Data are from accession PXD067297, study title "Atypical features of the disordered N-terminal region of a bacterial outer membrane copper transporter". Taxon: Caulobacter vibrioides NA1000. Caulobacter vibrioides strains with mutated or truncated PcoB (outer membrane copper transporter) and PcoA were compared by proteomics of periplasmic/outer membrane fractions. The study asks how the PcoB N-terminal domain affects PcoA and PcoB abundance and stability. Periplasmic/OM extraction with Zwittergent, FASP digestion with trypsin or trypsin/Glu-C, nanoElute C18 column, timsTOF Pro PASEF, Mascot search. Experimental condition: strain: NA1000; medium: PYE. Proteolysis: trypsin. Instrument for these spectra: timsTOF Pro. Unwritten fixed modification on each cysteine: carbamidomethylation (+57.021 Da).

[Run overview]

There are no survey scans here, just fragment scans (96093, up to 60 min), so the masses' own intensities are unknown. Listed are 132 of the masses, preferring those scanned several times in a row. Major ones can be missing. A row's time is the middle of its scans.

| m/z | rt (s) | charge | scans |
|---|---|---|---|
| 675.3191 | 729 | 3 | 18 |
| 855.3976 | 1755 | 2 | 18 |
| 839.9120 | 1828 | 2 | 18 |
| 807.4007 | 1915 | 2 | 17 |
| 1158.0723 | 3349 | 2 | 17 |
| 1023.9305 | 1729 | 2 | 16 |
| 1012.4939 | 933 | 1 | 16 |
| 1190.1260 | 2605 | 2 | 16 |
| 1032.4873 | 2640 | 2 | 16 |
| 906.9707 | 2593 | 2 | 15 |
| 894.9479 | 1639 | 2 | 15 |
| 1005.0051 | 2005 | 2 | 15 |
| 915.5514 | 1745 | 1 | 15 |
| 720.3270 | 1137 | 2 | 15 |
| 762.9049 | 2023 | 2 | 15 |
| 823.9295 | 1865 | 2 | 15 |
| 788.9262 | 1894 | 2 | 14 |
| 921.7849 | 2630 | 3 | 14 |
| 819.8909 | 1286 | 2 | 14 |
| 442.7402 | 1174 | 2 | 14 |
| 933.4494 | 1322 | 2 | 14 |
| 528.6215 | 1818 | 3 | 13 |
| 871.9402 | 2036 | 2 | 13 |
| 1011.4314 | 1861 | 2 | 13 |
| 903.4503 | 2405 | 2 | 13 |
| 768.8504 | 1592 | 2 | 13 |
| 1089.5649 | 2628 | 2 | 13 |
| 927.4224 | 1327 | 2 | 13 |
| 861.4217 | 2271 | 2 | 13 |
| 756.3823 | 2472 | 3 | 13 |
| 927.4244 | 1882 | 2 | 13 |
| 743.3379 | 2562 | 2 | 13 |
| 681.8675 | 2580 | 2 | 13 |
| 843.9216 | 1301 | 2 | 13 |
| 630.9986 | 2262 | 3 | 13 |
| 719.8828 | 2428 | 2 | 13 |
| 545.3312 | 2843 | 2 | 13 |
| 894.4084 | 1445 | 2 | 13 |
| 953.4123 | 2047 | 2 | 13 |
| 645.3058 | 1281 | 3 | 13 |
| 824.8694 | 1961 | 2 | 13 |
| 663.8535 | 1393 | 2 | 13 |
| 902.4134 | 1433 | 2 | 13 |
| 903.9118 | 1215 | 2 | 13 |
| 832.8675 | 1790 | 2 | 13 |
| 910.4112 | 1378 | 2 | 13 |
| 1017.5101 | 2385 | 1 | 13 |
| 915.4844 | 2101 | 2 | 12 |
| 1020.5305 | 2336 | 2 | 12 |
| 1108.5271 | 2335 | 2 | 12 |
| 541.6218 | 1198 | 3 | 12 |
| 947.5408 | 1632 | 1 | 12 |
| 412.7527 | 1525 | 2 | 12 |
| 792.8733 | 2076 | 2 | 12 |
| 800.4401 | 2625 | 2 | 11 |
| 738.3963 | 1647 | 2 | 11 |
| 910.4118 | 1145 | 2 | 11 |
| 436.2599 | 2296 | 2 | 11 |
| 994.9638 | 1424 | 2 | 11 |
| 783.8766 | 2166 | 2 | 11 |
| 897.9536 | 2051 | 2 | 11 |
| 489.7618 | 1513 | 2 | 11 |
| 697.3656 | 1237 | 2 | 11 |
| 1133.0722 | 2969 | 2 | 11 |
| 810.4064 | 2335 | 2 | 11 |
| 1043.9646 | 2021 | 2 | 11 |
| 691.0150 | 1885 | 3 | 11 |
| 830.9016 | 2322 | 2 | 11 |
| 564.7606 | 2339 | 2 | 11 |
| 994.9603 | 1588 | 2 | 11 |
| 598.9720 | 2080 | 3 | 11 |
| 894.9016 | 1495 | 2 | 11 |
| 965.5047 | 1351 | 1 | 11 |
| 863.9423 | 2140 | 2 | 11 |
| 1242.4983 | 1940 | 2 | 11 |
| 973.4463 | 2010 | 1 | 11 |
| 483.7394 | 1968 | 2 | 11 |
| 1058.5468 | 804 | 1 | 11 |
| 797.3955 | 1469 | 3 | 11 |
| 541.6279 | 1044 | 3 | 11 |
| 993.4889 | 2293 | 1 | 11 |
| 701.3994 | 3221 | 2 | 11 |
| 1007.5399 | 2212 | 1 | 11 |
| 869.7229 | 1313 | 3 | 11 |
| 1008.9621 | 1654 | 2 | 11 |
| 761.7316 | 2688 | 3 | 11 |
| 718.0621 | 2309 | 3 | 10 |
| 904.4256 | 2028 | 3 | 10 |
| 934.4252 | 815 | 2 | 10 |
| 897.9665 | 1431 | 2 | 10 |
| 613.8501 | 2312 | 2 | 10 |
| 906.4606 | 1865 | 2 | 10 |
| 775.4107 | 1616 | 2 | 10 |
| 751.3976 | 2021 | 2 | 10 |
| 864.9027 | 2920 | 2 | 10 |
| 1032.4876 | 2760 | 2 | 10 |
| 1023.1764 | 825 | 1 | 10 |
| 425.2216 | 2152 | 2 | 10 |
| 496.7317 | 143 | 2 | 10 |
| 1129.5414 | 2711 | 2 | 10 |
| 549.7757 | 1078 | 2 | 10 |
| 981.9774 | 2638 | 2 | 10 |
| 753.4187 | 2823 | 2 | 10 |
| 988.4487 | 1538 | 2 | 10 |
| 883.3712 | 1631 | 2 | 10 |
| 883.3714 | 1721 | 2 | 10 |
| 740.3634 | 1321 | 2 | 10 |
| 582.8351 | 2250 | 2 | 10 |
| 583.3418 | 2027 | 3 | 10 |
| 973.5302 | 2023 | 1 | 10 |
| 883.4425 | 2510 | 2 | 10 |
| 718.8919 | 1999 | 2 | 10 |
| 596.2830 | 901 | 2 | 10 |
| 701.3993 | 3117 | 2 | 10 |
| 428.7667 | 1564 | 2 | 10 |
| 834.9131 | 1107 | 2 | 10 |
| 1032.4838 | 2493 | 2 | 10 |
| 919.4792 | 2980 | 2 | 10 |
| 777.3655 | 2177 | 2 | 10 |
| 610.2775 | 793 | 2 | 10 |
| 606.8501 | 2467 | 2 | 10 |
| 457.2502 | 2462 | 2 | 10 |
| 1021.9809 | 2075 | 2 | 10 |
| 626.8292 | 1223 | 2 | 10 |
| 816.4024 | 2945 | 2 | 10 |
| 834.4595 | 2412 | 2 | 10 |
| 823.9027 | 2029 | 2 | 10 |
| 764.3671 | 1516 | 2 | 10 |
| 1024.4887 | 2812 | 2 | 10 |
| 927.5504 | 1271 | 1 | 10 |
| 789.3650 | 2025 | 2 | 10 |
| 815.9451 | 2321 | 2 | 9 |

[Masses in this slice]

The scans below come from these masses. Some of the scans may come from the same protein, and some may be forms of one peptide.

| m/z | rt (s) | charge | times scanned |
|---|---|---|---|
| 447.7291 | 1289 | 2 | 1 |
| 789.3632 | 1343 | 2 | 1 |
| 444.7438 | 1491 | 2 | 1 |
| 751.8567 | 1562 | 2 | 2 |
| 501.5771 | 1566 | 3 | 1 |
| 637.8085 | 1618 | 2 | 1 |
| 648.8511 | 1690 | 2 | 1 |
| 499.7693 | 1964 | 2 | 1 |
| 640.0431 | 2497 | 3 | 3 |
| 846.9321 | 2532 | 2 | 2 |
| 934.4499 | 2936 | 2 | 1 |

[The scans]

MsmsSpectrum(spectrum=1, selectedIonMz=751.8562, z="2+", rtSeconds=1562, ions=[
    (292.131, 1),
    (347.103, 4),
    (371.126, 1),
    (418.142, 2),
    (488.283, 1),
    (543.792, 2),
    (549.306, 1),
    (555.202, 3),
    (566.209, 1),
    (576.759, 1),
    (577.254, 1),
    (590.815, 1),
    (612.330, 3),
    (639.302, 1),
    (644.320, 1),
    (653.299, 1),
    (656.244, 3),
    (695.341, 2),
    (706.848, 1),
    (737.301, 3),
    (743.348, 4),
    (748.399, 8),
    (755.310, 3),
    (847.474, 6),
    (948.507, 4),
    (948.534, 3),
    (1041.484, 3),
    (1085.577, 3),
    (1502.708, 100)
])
Fragment matches:
- 347.10: b(3)
- 418.14: b(4)
- 488.28: y(4)
- 555.20: b(5)
- 656.24: b(6)
- 737.30: b(7)-18
- 743.35: parent-17^2+
- 748.40: y(6)
- 755.31: b(7)
- 847.47: y(7)
- 948.51: y(8)
- 1085.58: y(9)
- 1502.71: parent
Peptide: DCAAHTVPYIEAR, confident, 99%

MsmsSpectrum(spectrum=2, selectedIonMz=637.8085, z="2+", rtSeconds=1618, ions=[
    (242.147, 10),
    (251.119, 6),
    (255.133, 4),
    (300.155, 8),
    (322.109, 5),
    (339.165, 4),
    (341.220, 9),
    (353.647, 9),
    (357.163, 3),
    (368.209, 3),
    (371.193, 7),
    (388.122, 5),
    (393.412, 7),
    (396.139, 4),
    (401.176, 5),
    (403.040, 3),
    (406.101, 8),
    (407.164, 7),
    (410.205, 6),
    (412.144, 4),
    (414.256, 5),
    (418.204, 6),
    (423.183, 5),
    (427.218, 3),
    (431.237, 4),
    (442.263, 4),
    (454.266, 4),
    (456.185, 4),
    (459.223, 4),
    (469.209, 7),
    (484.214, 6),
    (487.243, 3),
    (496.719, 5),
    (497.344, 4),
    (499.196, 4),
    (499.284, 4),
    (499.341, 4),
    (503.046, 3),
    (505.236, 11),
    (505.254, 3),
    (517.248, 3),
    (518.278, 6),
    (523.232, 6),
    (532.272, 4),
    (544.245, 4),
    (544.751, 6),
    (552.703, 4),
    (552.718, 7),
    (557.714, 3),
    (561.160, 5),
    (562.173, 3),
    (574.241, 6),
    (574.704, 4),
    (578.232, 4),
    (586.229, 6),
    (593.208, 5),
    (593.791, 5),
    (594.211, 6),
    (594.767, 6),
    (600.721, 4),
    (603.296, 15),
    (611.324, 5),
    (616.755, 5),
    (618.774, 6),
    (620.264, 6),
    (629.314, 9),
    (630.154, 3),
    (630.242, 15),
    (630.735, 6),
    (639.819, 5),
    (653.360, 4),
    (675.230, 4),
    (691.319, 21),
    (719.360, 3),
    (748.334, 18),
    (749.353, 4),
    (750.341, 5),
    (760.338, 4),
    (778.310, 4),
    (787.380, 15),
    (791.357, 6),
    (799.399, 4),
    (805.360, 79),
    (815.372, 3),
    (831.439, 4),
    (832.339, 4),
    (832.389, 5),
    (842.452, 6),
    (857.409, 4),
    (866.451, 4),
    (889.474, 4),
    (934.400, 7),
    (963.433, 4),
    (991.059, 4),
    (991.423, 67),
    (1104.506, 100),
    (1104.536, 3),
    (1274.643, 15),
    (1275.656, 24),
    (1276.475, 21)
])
Fragment matches:
- 300.16: LGE internal
- 341.22: b(4)
- 401.18: y(3)-17
- 418.20: y(3)
- 505.24: y(4)
- 544.25: y(10)-17^2+
- 691.32: y(5)
- 748.33: y(6)
- 805.36: y(7)
- 857.41: b(9)
- 934.40: y(8)
- 991.42: y(9)
- 1104.51: y(10)
Peptide: AVLGEGGWSQDR, confident, 99%

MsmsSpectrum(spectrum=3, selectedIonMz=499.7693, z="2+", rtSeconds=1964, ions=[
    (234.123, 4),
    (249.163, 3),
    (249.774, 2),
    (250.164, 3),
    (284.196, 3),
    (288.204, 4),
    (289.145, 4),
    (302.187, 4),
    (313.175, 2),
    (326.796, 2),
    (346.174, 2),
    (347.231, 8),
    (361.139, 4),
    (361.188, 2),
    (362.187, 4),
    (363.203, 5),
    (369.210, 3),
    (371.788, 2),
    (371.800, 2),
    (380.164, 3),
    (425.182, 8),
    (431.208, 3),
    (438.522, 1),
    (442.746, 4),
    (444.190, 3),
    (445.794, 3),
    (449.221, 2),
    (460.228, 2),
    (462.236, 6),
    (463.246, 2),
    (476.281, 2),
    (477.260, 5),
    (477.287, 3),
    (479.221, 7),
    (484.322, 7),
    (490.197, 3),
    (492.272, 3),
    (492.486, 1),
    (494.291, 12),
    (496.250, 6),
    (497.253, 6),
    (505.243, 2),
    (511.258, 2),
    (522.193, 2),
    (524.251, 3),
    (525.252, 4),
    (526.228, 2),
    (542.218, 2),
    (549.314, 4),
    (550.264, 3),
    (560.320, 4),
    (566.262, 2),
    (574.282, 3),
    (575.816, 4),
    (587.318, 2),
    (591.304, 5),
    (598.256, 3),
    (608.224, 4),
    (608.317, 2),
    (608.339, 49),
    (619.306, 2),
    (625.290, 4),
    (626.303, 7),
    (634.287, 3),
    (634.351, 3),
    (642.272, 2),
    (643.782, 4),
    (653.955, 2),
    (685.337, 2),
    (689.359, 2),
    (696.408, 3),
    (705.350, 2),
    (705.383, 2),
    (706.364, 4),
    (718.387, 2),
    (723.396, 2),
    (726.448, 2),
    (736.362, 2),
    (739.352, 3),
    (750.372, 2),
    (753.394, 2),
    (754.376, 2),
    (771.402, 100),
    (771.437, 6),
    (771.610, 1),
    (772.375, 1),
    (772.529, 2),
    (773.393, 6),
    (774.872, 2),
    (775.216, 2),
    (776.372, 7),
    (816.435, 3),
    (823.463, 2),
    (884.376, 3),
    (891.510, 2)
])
Fragment matches:
- 347.23: y(3)
- 361.19: NFV internal
- 425.18: YNF internal
- 442.75: y(7)^2+
- 462.24: NFVT internal
- 476.28: y(4)-18
- 494.29: y(4)
- 505.24: b(5)
- 524.25: YNFV internal
- 591.30: y(5)-17
- 608.34: y(5)
- 634.29: b(6)-18
- 753.39: y(6)-18
- 754.38: y(6)-17
- 771.40: y(6)
Peptide: GGIYNFVTK, confident, 99%

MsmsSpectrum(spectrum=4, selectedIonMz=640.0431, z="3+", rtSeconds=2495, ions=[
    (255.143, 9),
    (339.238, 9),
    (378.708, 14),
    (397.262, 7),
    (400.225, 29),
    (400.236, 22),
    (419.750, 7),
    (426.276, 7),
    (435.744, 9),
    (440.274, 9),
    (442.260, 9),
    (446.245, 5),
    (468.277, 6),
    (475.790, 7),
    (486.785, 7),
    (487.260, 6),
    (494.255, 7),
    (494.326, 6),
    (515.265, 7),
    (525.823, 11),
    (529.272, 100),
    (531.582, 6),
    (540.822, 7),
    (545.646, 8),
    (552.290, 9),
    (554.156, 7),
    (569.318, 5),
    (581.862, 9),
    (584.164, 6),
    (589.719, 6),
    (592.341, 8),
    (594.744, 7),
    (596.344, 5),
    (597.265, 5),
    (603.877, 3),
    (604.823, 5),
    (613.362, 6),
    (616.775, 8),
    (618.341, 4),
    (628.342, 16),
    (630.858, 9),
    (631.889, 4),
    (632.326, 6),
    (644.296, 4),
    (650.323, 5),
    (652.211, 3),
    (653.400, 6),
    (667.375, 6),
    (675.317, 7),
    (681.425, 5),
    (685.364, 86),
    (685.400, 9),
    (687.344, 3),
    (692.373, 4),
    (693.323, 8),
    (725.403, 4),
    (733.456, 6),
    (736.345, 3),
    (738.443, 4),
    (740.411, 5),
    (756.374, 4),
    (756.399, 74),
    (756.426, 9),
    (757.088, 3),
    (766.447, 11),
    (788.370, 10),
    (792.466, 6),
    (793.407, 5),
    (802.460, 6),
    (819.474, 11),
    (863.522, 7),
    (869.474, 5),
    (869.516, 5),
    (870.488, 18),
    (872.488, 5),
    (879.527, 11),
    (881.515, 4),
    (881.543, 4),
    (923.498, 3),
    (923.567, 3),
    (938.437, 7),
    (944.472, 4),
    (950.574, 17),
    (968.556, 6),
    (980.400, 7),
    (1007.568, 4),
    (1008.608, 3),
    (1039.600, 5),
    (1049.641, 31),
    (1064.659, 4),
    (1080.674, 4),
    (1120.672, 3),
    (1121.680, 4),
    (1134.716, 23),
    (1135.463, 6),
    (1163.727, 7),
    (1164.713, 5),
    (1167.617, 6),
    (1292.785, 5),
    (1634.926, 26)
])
Fragment matches:
- 255.14: y(2)-17
- 339.24: PLK internal
- 378.71: y(8)^2+
- 400.23: y(4)
- 440.27: b(8)^2+
- 475.79: b(9)^2+
- 494.33: b(5)
- 529.27: y(5)
- 545.65: y(16)^3+
- 581.86: b(11)^2+
- 596.34: PLKEQ internal
- 628.34: y(6)
- 667.38: PLKEQA internal
- 685.36: y(7)
- 733.46: b(7)-18
- 756.40: y(8)
- 869.47: y(9)
- 872.49: b(18)^2+
- 879.53: b(8)
- 950.57: b(9)
- 968.56: y(10)
- 1039.60: y(11)
- 1049.64: b(10)
- 1634.93: y(16)
Peptide: LGIPLKEQAVLAGVEGAPR, confident, 99%

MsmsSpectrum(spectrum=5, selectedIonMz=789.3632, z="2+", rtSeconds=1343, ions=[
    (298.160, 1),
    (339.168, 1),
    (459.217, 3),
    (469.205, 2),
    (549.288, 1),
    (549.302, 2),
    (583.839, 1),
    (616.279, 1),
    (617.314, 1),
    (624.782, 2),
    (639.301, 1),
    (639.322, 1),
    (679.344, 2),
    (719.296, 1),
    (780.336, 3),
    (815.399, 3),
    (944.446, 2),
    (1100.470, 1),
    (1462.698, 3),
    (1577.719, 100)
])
Fragment matches:
- 469.21: b(5)-18
- 549.30: y(5)
- 616.28: b(6)-18
- 815.40: y(7)
- 944.45: y(8)
- 1100.47: b(10)
- 1462.70: y(13)
- 1577.72: parent
Peptide: N(deam)GQSVFEHEATTTR, probable, 90%

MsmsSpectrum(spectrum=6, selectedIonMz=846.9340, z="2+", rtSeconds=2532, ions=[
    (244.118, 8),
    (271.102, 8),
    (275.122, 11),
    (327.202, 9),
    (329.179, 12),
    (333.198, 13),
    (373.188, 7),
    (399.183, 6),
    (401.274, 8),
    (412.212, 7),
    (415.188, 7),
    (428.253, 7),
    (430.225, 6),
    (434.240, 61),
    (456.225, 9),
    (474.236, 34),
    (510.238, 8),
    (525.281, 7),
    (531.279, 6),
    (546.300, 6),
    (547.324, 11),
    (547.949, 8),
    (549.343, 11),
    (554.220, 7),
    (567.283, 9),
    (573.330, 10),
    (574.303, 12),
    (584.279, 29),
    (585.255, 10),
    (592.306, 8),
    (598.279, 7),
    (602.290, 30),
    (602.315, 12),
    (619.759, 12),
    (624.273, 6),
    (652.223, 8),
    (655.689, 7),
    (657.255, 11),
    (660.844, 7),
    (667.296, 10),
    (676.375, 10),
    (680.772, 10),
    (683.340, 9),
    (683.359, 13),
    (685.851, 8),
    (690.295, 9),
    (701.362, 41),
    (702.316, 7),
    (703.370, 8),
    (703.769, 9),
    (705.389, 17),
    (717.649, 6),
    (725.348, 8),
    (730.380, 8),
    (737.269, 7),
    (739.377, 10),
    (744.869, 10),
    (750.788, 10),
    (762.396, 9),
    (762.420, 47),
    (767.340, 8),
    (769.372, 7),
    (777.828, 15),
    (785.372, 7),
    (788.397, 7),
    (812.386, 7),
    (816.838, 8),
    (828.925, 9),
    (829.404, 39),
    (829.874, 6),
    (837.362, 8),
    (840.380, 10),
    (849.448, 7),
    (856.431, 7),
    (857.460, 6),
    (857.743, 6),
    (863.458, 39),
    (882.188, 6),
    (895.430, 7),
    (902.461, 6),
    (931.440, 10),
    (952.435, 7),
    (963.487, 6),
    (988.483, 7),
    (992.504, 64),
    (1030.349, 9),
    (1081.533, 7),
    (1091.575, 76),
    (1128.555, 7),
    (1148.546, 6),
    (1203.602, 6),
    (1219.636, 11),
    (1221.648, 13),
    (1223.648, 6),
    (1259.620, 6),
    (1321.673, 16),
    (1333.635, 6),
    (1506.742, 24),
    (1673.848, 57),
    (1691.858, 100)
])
Fragment matches:
- 333.20: y(2)
- 373.19: b(3)
- 434.24: y(3)
- 456.23: b(4)-18
- 474.24: b(4)
- 546.30: y(10)^2+
- 547.32: y(4)
- 574.30: a(5)
- 584.28: b(5)-18
- 585.26: b(5)-17
- 602.29: b(5)
- 660.84: y(12)^2+
- 683.36: b(6)-18
- 701.36: b(6)
- 705.39: y(6)
- 744.87: y(13)-18^2+
- 762.42: y(7)
- 788.40: y(14)-18^2+
- 812.39: b(7)-18
- 863.46: y(8)
- 931.44: b(8)
- 988.48: b(9)
- 992.50: y(9)
- 1091.58: y(10)
- 1219.64: y(11)
- 1259.62: b(12)
- 1506.74: y(13)
Peptide: VSWTQVETGSAITWK, confident, 99%

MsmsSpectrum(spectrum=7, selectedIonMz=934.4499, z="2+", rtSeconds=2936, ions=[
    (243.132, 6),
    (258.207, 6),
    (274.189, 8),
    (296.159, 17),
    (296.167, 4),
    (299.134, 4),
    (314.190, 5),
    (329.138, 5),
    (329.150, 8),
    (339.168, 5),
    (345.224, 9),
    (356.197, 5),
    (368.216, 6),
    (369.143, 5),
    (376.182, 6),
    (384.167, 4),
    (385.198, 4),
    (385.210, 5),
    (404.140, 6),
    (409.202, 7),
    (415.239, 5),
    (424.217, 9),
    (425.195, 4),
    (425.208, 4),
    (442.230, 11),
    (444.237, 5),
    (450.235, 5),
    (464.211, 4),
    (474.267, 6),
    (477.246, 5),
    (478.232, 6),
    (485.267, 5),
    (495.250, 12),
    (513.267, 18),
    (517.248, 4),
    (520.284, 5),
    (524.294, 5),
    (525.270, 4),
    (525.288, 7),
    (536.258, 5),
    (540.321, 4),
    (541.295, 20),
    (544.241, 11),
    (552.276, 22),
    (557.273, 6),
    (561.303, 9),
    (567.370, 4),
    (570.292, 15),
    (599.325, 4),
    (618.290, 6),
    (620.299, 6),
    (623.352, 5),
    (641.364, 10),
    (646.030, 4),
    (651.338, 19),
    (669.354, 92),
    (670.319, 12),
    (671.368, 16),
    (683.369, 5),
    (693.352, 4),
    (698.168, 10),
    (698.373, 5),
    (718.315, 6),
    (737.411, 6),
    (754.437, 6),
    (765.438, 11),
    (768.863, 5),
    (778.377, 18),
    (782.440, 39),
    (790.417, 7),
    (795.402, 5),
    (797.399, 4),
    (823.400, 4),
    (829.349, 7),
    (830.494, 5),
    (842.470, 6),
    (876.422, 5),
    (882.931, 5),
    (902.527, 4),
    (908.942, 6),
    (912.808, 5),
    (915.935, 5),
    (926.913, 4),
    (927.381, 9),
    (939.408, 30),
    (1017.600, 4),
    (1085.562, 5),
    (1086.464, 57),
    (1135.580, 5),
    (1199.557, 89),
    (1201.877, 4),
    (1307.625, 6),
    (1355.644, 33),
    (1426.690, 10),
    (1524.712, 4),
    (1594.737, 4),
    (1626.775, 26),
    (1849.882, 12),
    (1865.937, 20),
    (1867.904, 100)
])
Fragment matches:
- 243.13: b(2)
- 274.19: y(2)
- 296.16: b(3)-18
- 345.22: y(3)
- 424.22: b(4)-18
- 425.21: b(4)-17
- 442.23: b(4)
- 474.27: y(4)
- 495.25: b(5)-18
- 513.27: b(5)
- 552.28: b(6)-18
- 561.30: y(5)
- 570.29: b(6)
- 641.36: a(7)
- 651.34: b(7)-18
- 669.35: b(7)
- 768.86: y(14)-18^2+
- 782.44: b(8)
- 939.41: y(8)
- 1086.46: y(9)
- 1199.56: y(10)
- 1307.63: b(12)
- 1355.64: y(12)
- 1426.69: y(13)
- 1594.74: b(15)
- 1867.90: parent
Peptide: ELAQAGVIFCSMSEAVR, confident, 99%

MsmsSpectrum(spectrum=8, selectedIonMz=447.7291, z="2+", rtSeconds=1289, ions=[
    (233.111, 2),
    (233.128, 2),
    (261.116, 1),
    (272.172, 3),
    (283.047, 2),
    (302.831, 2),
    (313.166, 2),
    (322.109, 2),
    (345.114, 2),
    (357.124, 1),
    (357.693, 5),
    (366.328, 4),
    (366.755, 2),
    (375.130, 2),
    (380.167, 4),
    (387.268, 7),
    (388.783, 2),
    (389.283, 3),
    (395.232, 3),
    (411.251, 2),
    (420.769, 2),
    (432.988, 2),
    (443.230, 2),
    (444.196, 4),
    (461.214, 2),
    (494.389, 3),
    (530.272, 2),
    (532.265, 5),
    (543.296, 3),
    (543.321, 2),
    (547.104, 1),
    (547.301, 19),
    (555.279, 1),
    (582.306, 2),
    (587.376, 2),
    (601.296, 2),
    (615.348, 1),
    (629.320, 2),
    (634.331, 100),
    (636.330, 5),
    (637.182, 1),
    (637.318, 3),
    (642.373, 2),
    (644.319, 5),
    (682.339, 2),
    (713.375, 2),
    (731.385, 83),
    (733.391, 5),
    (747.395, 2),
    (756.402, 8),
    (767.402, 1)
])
Fragment matches:
- 233.13: a(2)
- 387.27: y(3)
- 530.27: y(4)-17
- 547.30: y(4)
- 634.33: y(5)
- 713.38: y(6)-18
- 731.39: y(6)
Peptide: YPSCVLR, confident, 99%

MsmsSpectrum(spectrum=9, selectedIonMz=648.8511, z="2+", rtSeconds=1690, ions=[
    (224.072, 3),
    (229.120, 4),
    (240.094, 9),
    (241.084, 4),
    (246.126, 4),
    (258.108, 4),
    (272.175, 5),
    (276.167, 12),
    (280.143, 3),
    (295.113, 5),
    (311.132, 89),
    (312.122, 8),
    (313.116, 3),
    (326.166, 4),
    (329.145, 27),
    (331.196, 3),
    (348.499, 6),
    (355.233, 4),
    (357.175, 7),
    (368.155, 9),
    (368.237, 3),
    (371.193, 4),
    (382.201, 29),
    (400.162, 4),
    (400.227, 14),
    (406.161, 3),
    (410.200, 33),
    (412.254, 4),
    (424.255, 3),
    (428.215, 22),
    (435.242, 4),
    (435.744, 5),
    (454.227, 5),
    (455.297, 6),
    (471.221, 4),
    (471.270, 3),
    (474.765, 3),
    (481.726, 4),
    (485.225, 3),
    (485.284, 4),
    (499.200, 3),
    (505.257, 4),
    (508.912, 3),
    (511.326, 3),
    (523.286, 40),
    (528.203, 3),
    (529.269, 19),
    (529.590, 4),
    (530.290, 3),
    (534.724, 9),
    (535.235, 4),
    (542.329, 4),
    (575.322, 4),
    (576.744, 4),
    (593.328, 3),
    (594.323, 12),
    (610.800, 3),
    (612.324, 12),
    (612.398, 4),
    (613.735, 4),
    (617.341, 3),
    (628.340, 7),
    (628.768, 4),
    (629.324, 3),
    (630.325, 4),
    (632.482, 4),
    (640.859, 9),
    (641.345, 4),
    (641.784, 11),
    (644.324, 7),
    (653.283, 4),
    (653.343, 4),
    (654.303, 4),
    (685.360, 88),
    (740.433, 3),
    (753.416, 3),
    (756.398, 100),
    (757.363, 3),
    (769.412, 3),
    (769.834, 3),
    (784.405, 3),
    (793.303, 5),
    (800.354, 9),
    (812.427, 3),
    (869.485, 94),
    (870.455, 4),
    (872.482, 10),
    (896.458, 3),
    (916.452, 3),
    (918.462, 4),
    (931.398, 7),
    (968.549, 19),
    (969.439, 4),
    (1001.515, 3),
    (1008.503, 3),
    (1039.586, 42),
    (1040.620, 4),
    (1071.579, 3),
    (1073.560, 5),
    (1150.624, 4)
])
Against scan 4, the neutral mass is about 621.42 Da lighter. Recurring here: that scan's y(4), y(5), y(6), y(7), y(8), y(9), y(10) and y(11). Moved by the same mass: scan 4's b(8) to 258.11 (b(2) here), b(9) to 329.15 (b(3) here), b(10) to 428.22 (b(4) here).
Fragment matches:
- 229.12: VE internal
- 240.09: b(2)-18
- 241.08: b(2)-17
- 258.11: b(2)
- 272.18: y(2)
- 311.13: b(3)-18
- 312.12: b(3)-17
- 329.15: b(3)
- 355.23: AVLA internal
- 357.18: AGVE internal
- 400.23: y(4)
- 410.20: b(4)-18
- 412.25: QAVL internal
- 428.22: b(4)
- 435.24: y(9)^2+
- 523.29: b(5)-18
- 529.27: y(5)
- 575.32: y(12)-18^2+
- 594.32: b(6)-18
- 612.32: b(6)
- 628.34: y(6)
- 685.36: y(7)
- 756.40: y(8)
- 869.49: y(9)
- 968.55: y(10)
- 1008.50: b(11)-17
- 1039.59: y(11)
- 1150.62: y(12)-17
Peptide: EQAVLAGVEGAPR, confident, 99%
Probably mixed in: TEHMFFDDTR (2+), giving y(2) 276.17, b(3) 368.16, b(4) 499.20, y(5) 653.28, y(6) 800.35, y(7) 931.40

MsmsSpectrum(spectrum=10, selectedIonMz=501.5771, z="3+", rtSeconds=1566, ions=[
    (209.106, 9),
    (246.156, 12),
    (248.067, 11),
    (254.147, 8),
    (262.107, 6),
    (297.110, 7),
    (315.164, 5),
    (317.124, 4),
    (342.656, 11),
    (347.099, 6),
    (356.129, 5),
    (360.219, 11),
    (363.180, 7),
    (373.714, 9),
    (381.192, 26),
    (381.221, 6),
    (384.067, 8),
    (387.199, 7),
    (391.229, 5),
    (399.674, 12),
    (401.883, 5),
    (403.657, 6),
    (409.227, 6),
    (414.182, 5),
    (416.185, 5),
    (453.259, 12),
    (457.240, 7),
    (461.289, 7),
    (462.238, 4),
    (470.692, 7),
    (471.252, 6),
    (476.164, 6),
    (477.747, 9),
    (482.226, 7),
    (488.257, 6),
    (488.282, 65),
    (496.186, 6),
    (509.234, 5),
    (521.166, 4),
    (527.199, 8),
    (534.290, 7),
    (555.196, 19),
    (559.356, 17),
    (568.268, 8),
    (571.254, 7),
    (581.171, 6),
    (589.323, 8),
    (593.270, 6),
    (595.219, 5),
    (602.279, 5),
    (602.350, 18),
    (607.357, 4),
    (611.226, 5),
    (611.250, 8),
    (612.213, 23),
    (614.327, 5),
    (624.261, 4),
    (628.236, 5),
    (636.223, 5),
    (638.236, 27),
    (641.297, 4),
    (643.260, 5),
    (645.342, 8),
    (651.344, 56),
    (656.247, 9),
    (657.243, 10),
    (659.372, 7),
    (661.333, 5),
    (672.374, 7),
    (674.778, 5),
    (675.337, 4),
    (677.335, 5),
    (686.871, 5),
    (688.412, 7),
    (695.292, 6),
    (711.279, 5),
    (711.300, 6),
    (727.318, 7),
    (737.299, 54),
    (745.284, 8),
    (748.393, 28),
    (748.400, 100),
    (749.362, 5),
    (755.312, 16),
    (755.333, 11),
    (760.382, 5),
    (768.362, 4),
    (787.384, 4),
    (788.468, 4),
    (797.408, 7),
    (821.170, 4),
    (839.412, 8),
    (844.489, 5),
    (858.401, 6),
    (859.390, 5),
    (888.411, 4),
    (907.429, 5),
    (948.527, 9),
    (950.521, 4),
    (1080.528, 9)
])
Same neutral mass as scan 1, at another charge and at about the same time. Shared peaks include that scan's b(3), b(5), b(6), b(7), y(4), y(6) and y(8).
Fragment matches:
- 246.16: y(2)
- 248.07: a(2)
- 347.10: b(3)
- 471.25: y(4)-17
- 488.28: y(4)
- 527.20: a(5)
- 534.29: y(9)-18^2+
- 555.20: b(5)
- 614.33: y(11)^2+
- 638.24: b(6)-18
- 651.34: y(5)
- 656.25: b(6)
- 727.32: a(7)
- 737.30: b(7)-18
- 748.40: y(6)
- 755.31: b(7)
- 948.53: y(8)
Peptide: DCAAHTVPYIEAR, probable, 90%

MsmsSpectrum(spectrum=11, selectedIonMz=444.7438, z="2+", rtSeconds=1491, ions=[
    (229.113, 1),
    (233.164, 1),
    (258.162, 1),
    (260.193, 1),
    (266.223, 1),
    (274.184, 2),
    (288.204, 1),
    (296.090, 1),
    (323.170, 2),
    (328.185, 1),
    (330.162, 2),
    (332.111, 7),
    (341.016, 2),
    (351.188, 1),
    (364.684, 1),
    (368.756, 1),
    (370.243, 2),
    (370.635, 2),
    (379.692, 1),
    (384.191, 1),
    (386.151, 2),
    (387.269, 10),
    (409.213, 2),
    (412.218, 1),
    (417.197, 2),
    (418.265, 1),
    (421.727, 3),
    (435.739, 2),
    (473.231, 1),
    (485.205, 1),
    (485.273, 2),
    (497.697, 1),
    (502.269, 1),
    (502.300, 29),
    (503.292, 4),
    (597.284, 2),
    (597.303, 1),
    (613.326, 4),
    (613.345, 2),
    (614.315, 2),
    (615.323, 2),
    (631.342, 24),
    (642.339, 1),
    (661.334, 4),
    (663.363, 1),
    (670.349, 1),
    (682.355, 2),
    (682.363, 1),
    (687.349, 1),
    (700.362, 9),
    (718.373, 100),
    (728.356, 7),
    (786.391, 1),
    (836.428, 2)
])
Fragment matches:
- 274.18: y(2)
- 328.19: DIV internal
- 332.11: SED internal
- 370.24: y(3)-17
- 387.27: y(3)
- 435.74: parent-18^2+
- 485.27: y(4)-17
- 502.30: y(4)
- 597.28: b(6)-18
- 613.33: y(5)-18
- 614.32: y(5)-17
- 631.34: y(5)
- 700.36: y(6)-18
- 718.37: y(6)
Peptide: GLSEDIVR, confident, 99%

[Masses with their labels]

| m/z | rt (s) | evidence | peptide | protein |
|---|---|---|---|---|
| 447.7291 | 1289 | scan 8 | YPSCVLR | sufB |
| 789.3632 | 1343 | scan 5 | N(deam)GQSVFEHEATTTR | sufB |
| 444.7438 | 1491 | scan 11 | GLSEDIVR | sufB |
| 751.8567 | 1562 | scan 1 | DCAAHTVPYIEAR | sufB |
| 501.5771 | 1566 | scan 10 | DCAAHTVPYIEAR | sufB |
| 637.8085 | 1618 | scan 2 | AVLGEGGWSQDR | FAD/FMN-containing dehydrogenase (A0A0H3CD86) |
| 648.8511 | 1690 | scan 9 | EQAVLAGVEGAPR | sufB |
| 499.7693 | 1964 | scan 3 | GGIYNFVTK | sufB |
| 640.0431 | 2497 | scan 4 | LGIPLKEQAVLAGVEGAPR | sufB |
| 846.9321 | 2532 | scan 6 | VSWTQVETGSAITWK | sufB |
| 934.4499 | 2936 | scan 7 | ELAQAGVIFCSMSEAVR | sufB |

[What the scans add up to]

- Scans 1, 3, 4, 5, 6, 7, 8, 9, 10 and 11: 9 peptides of ABC transporter-associated protein SufB (sufB, A0A0H3C9H3). These scans cover residues 33-40, 113-131, 150-166, 289-297, 308-329 and 407-433 of its 489 residues.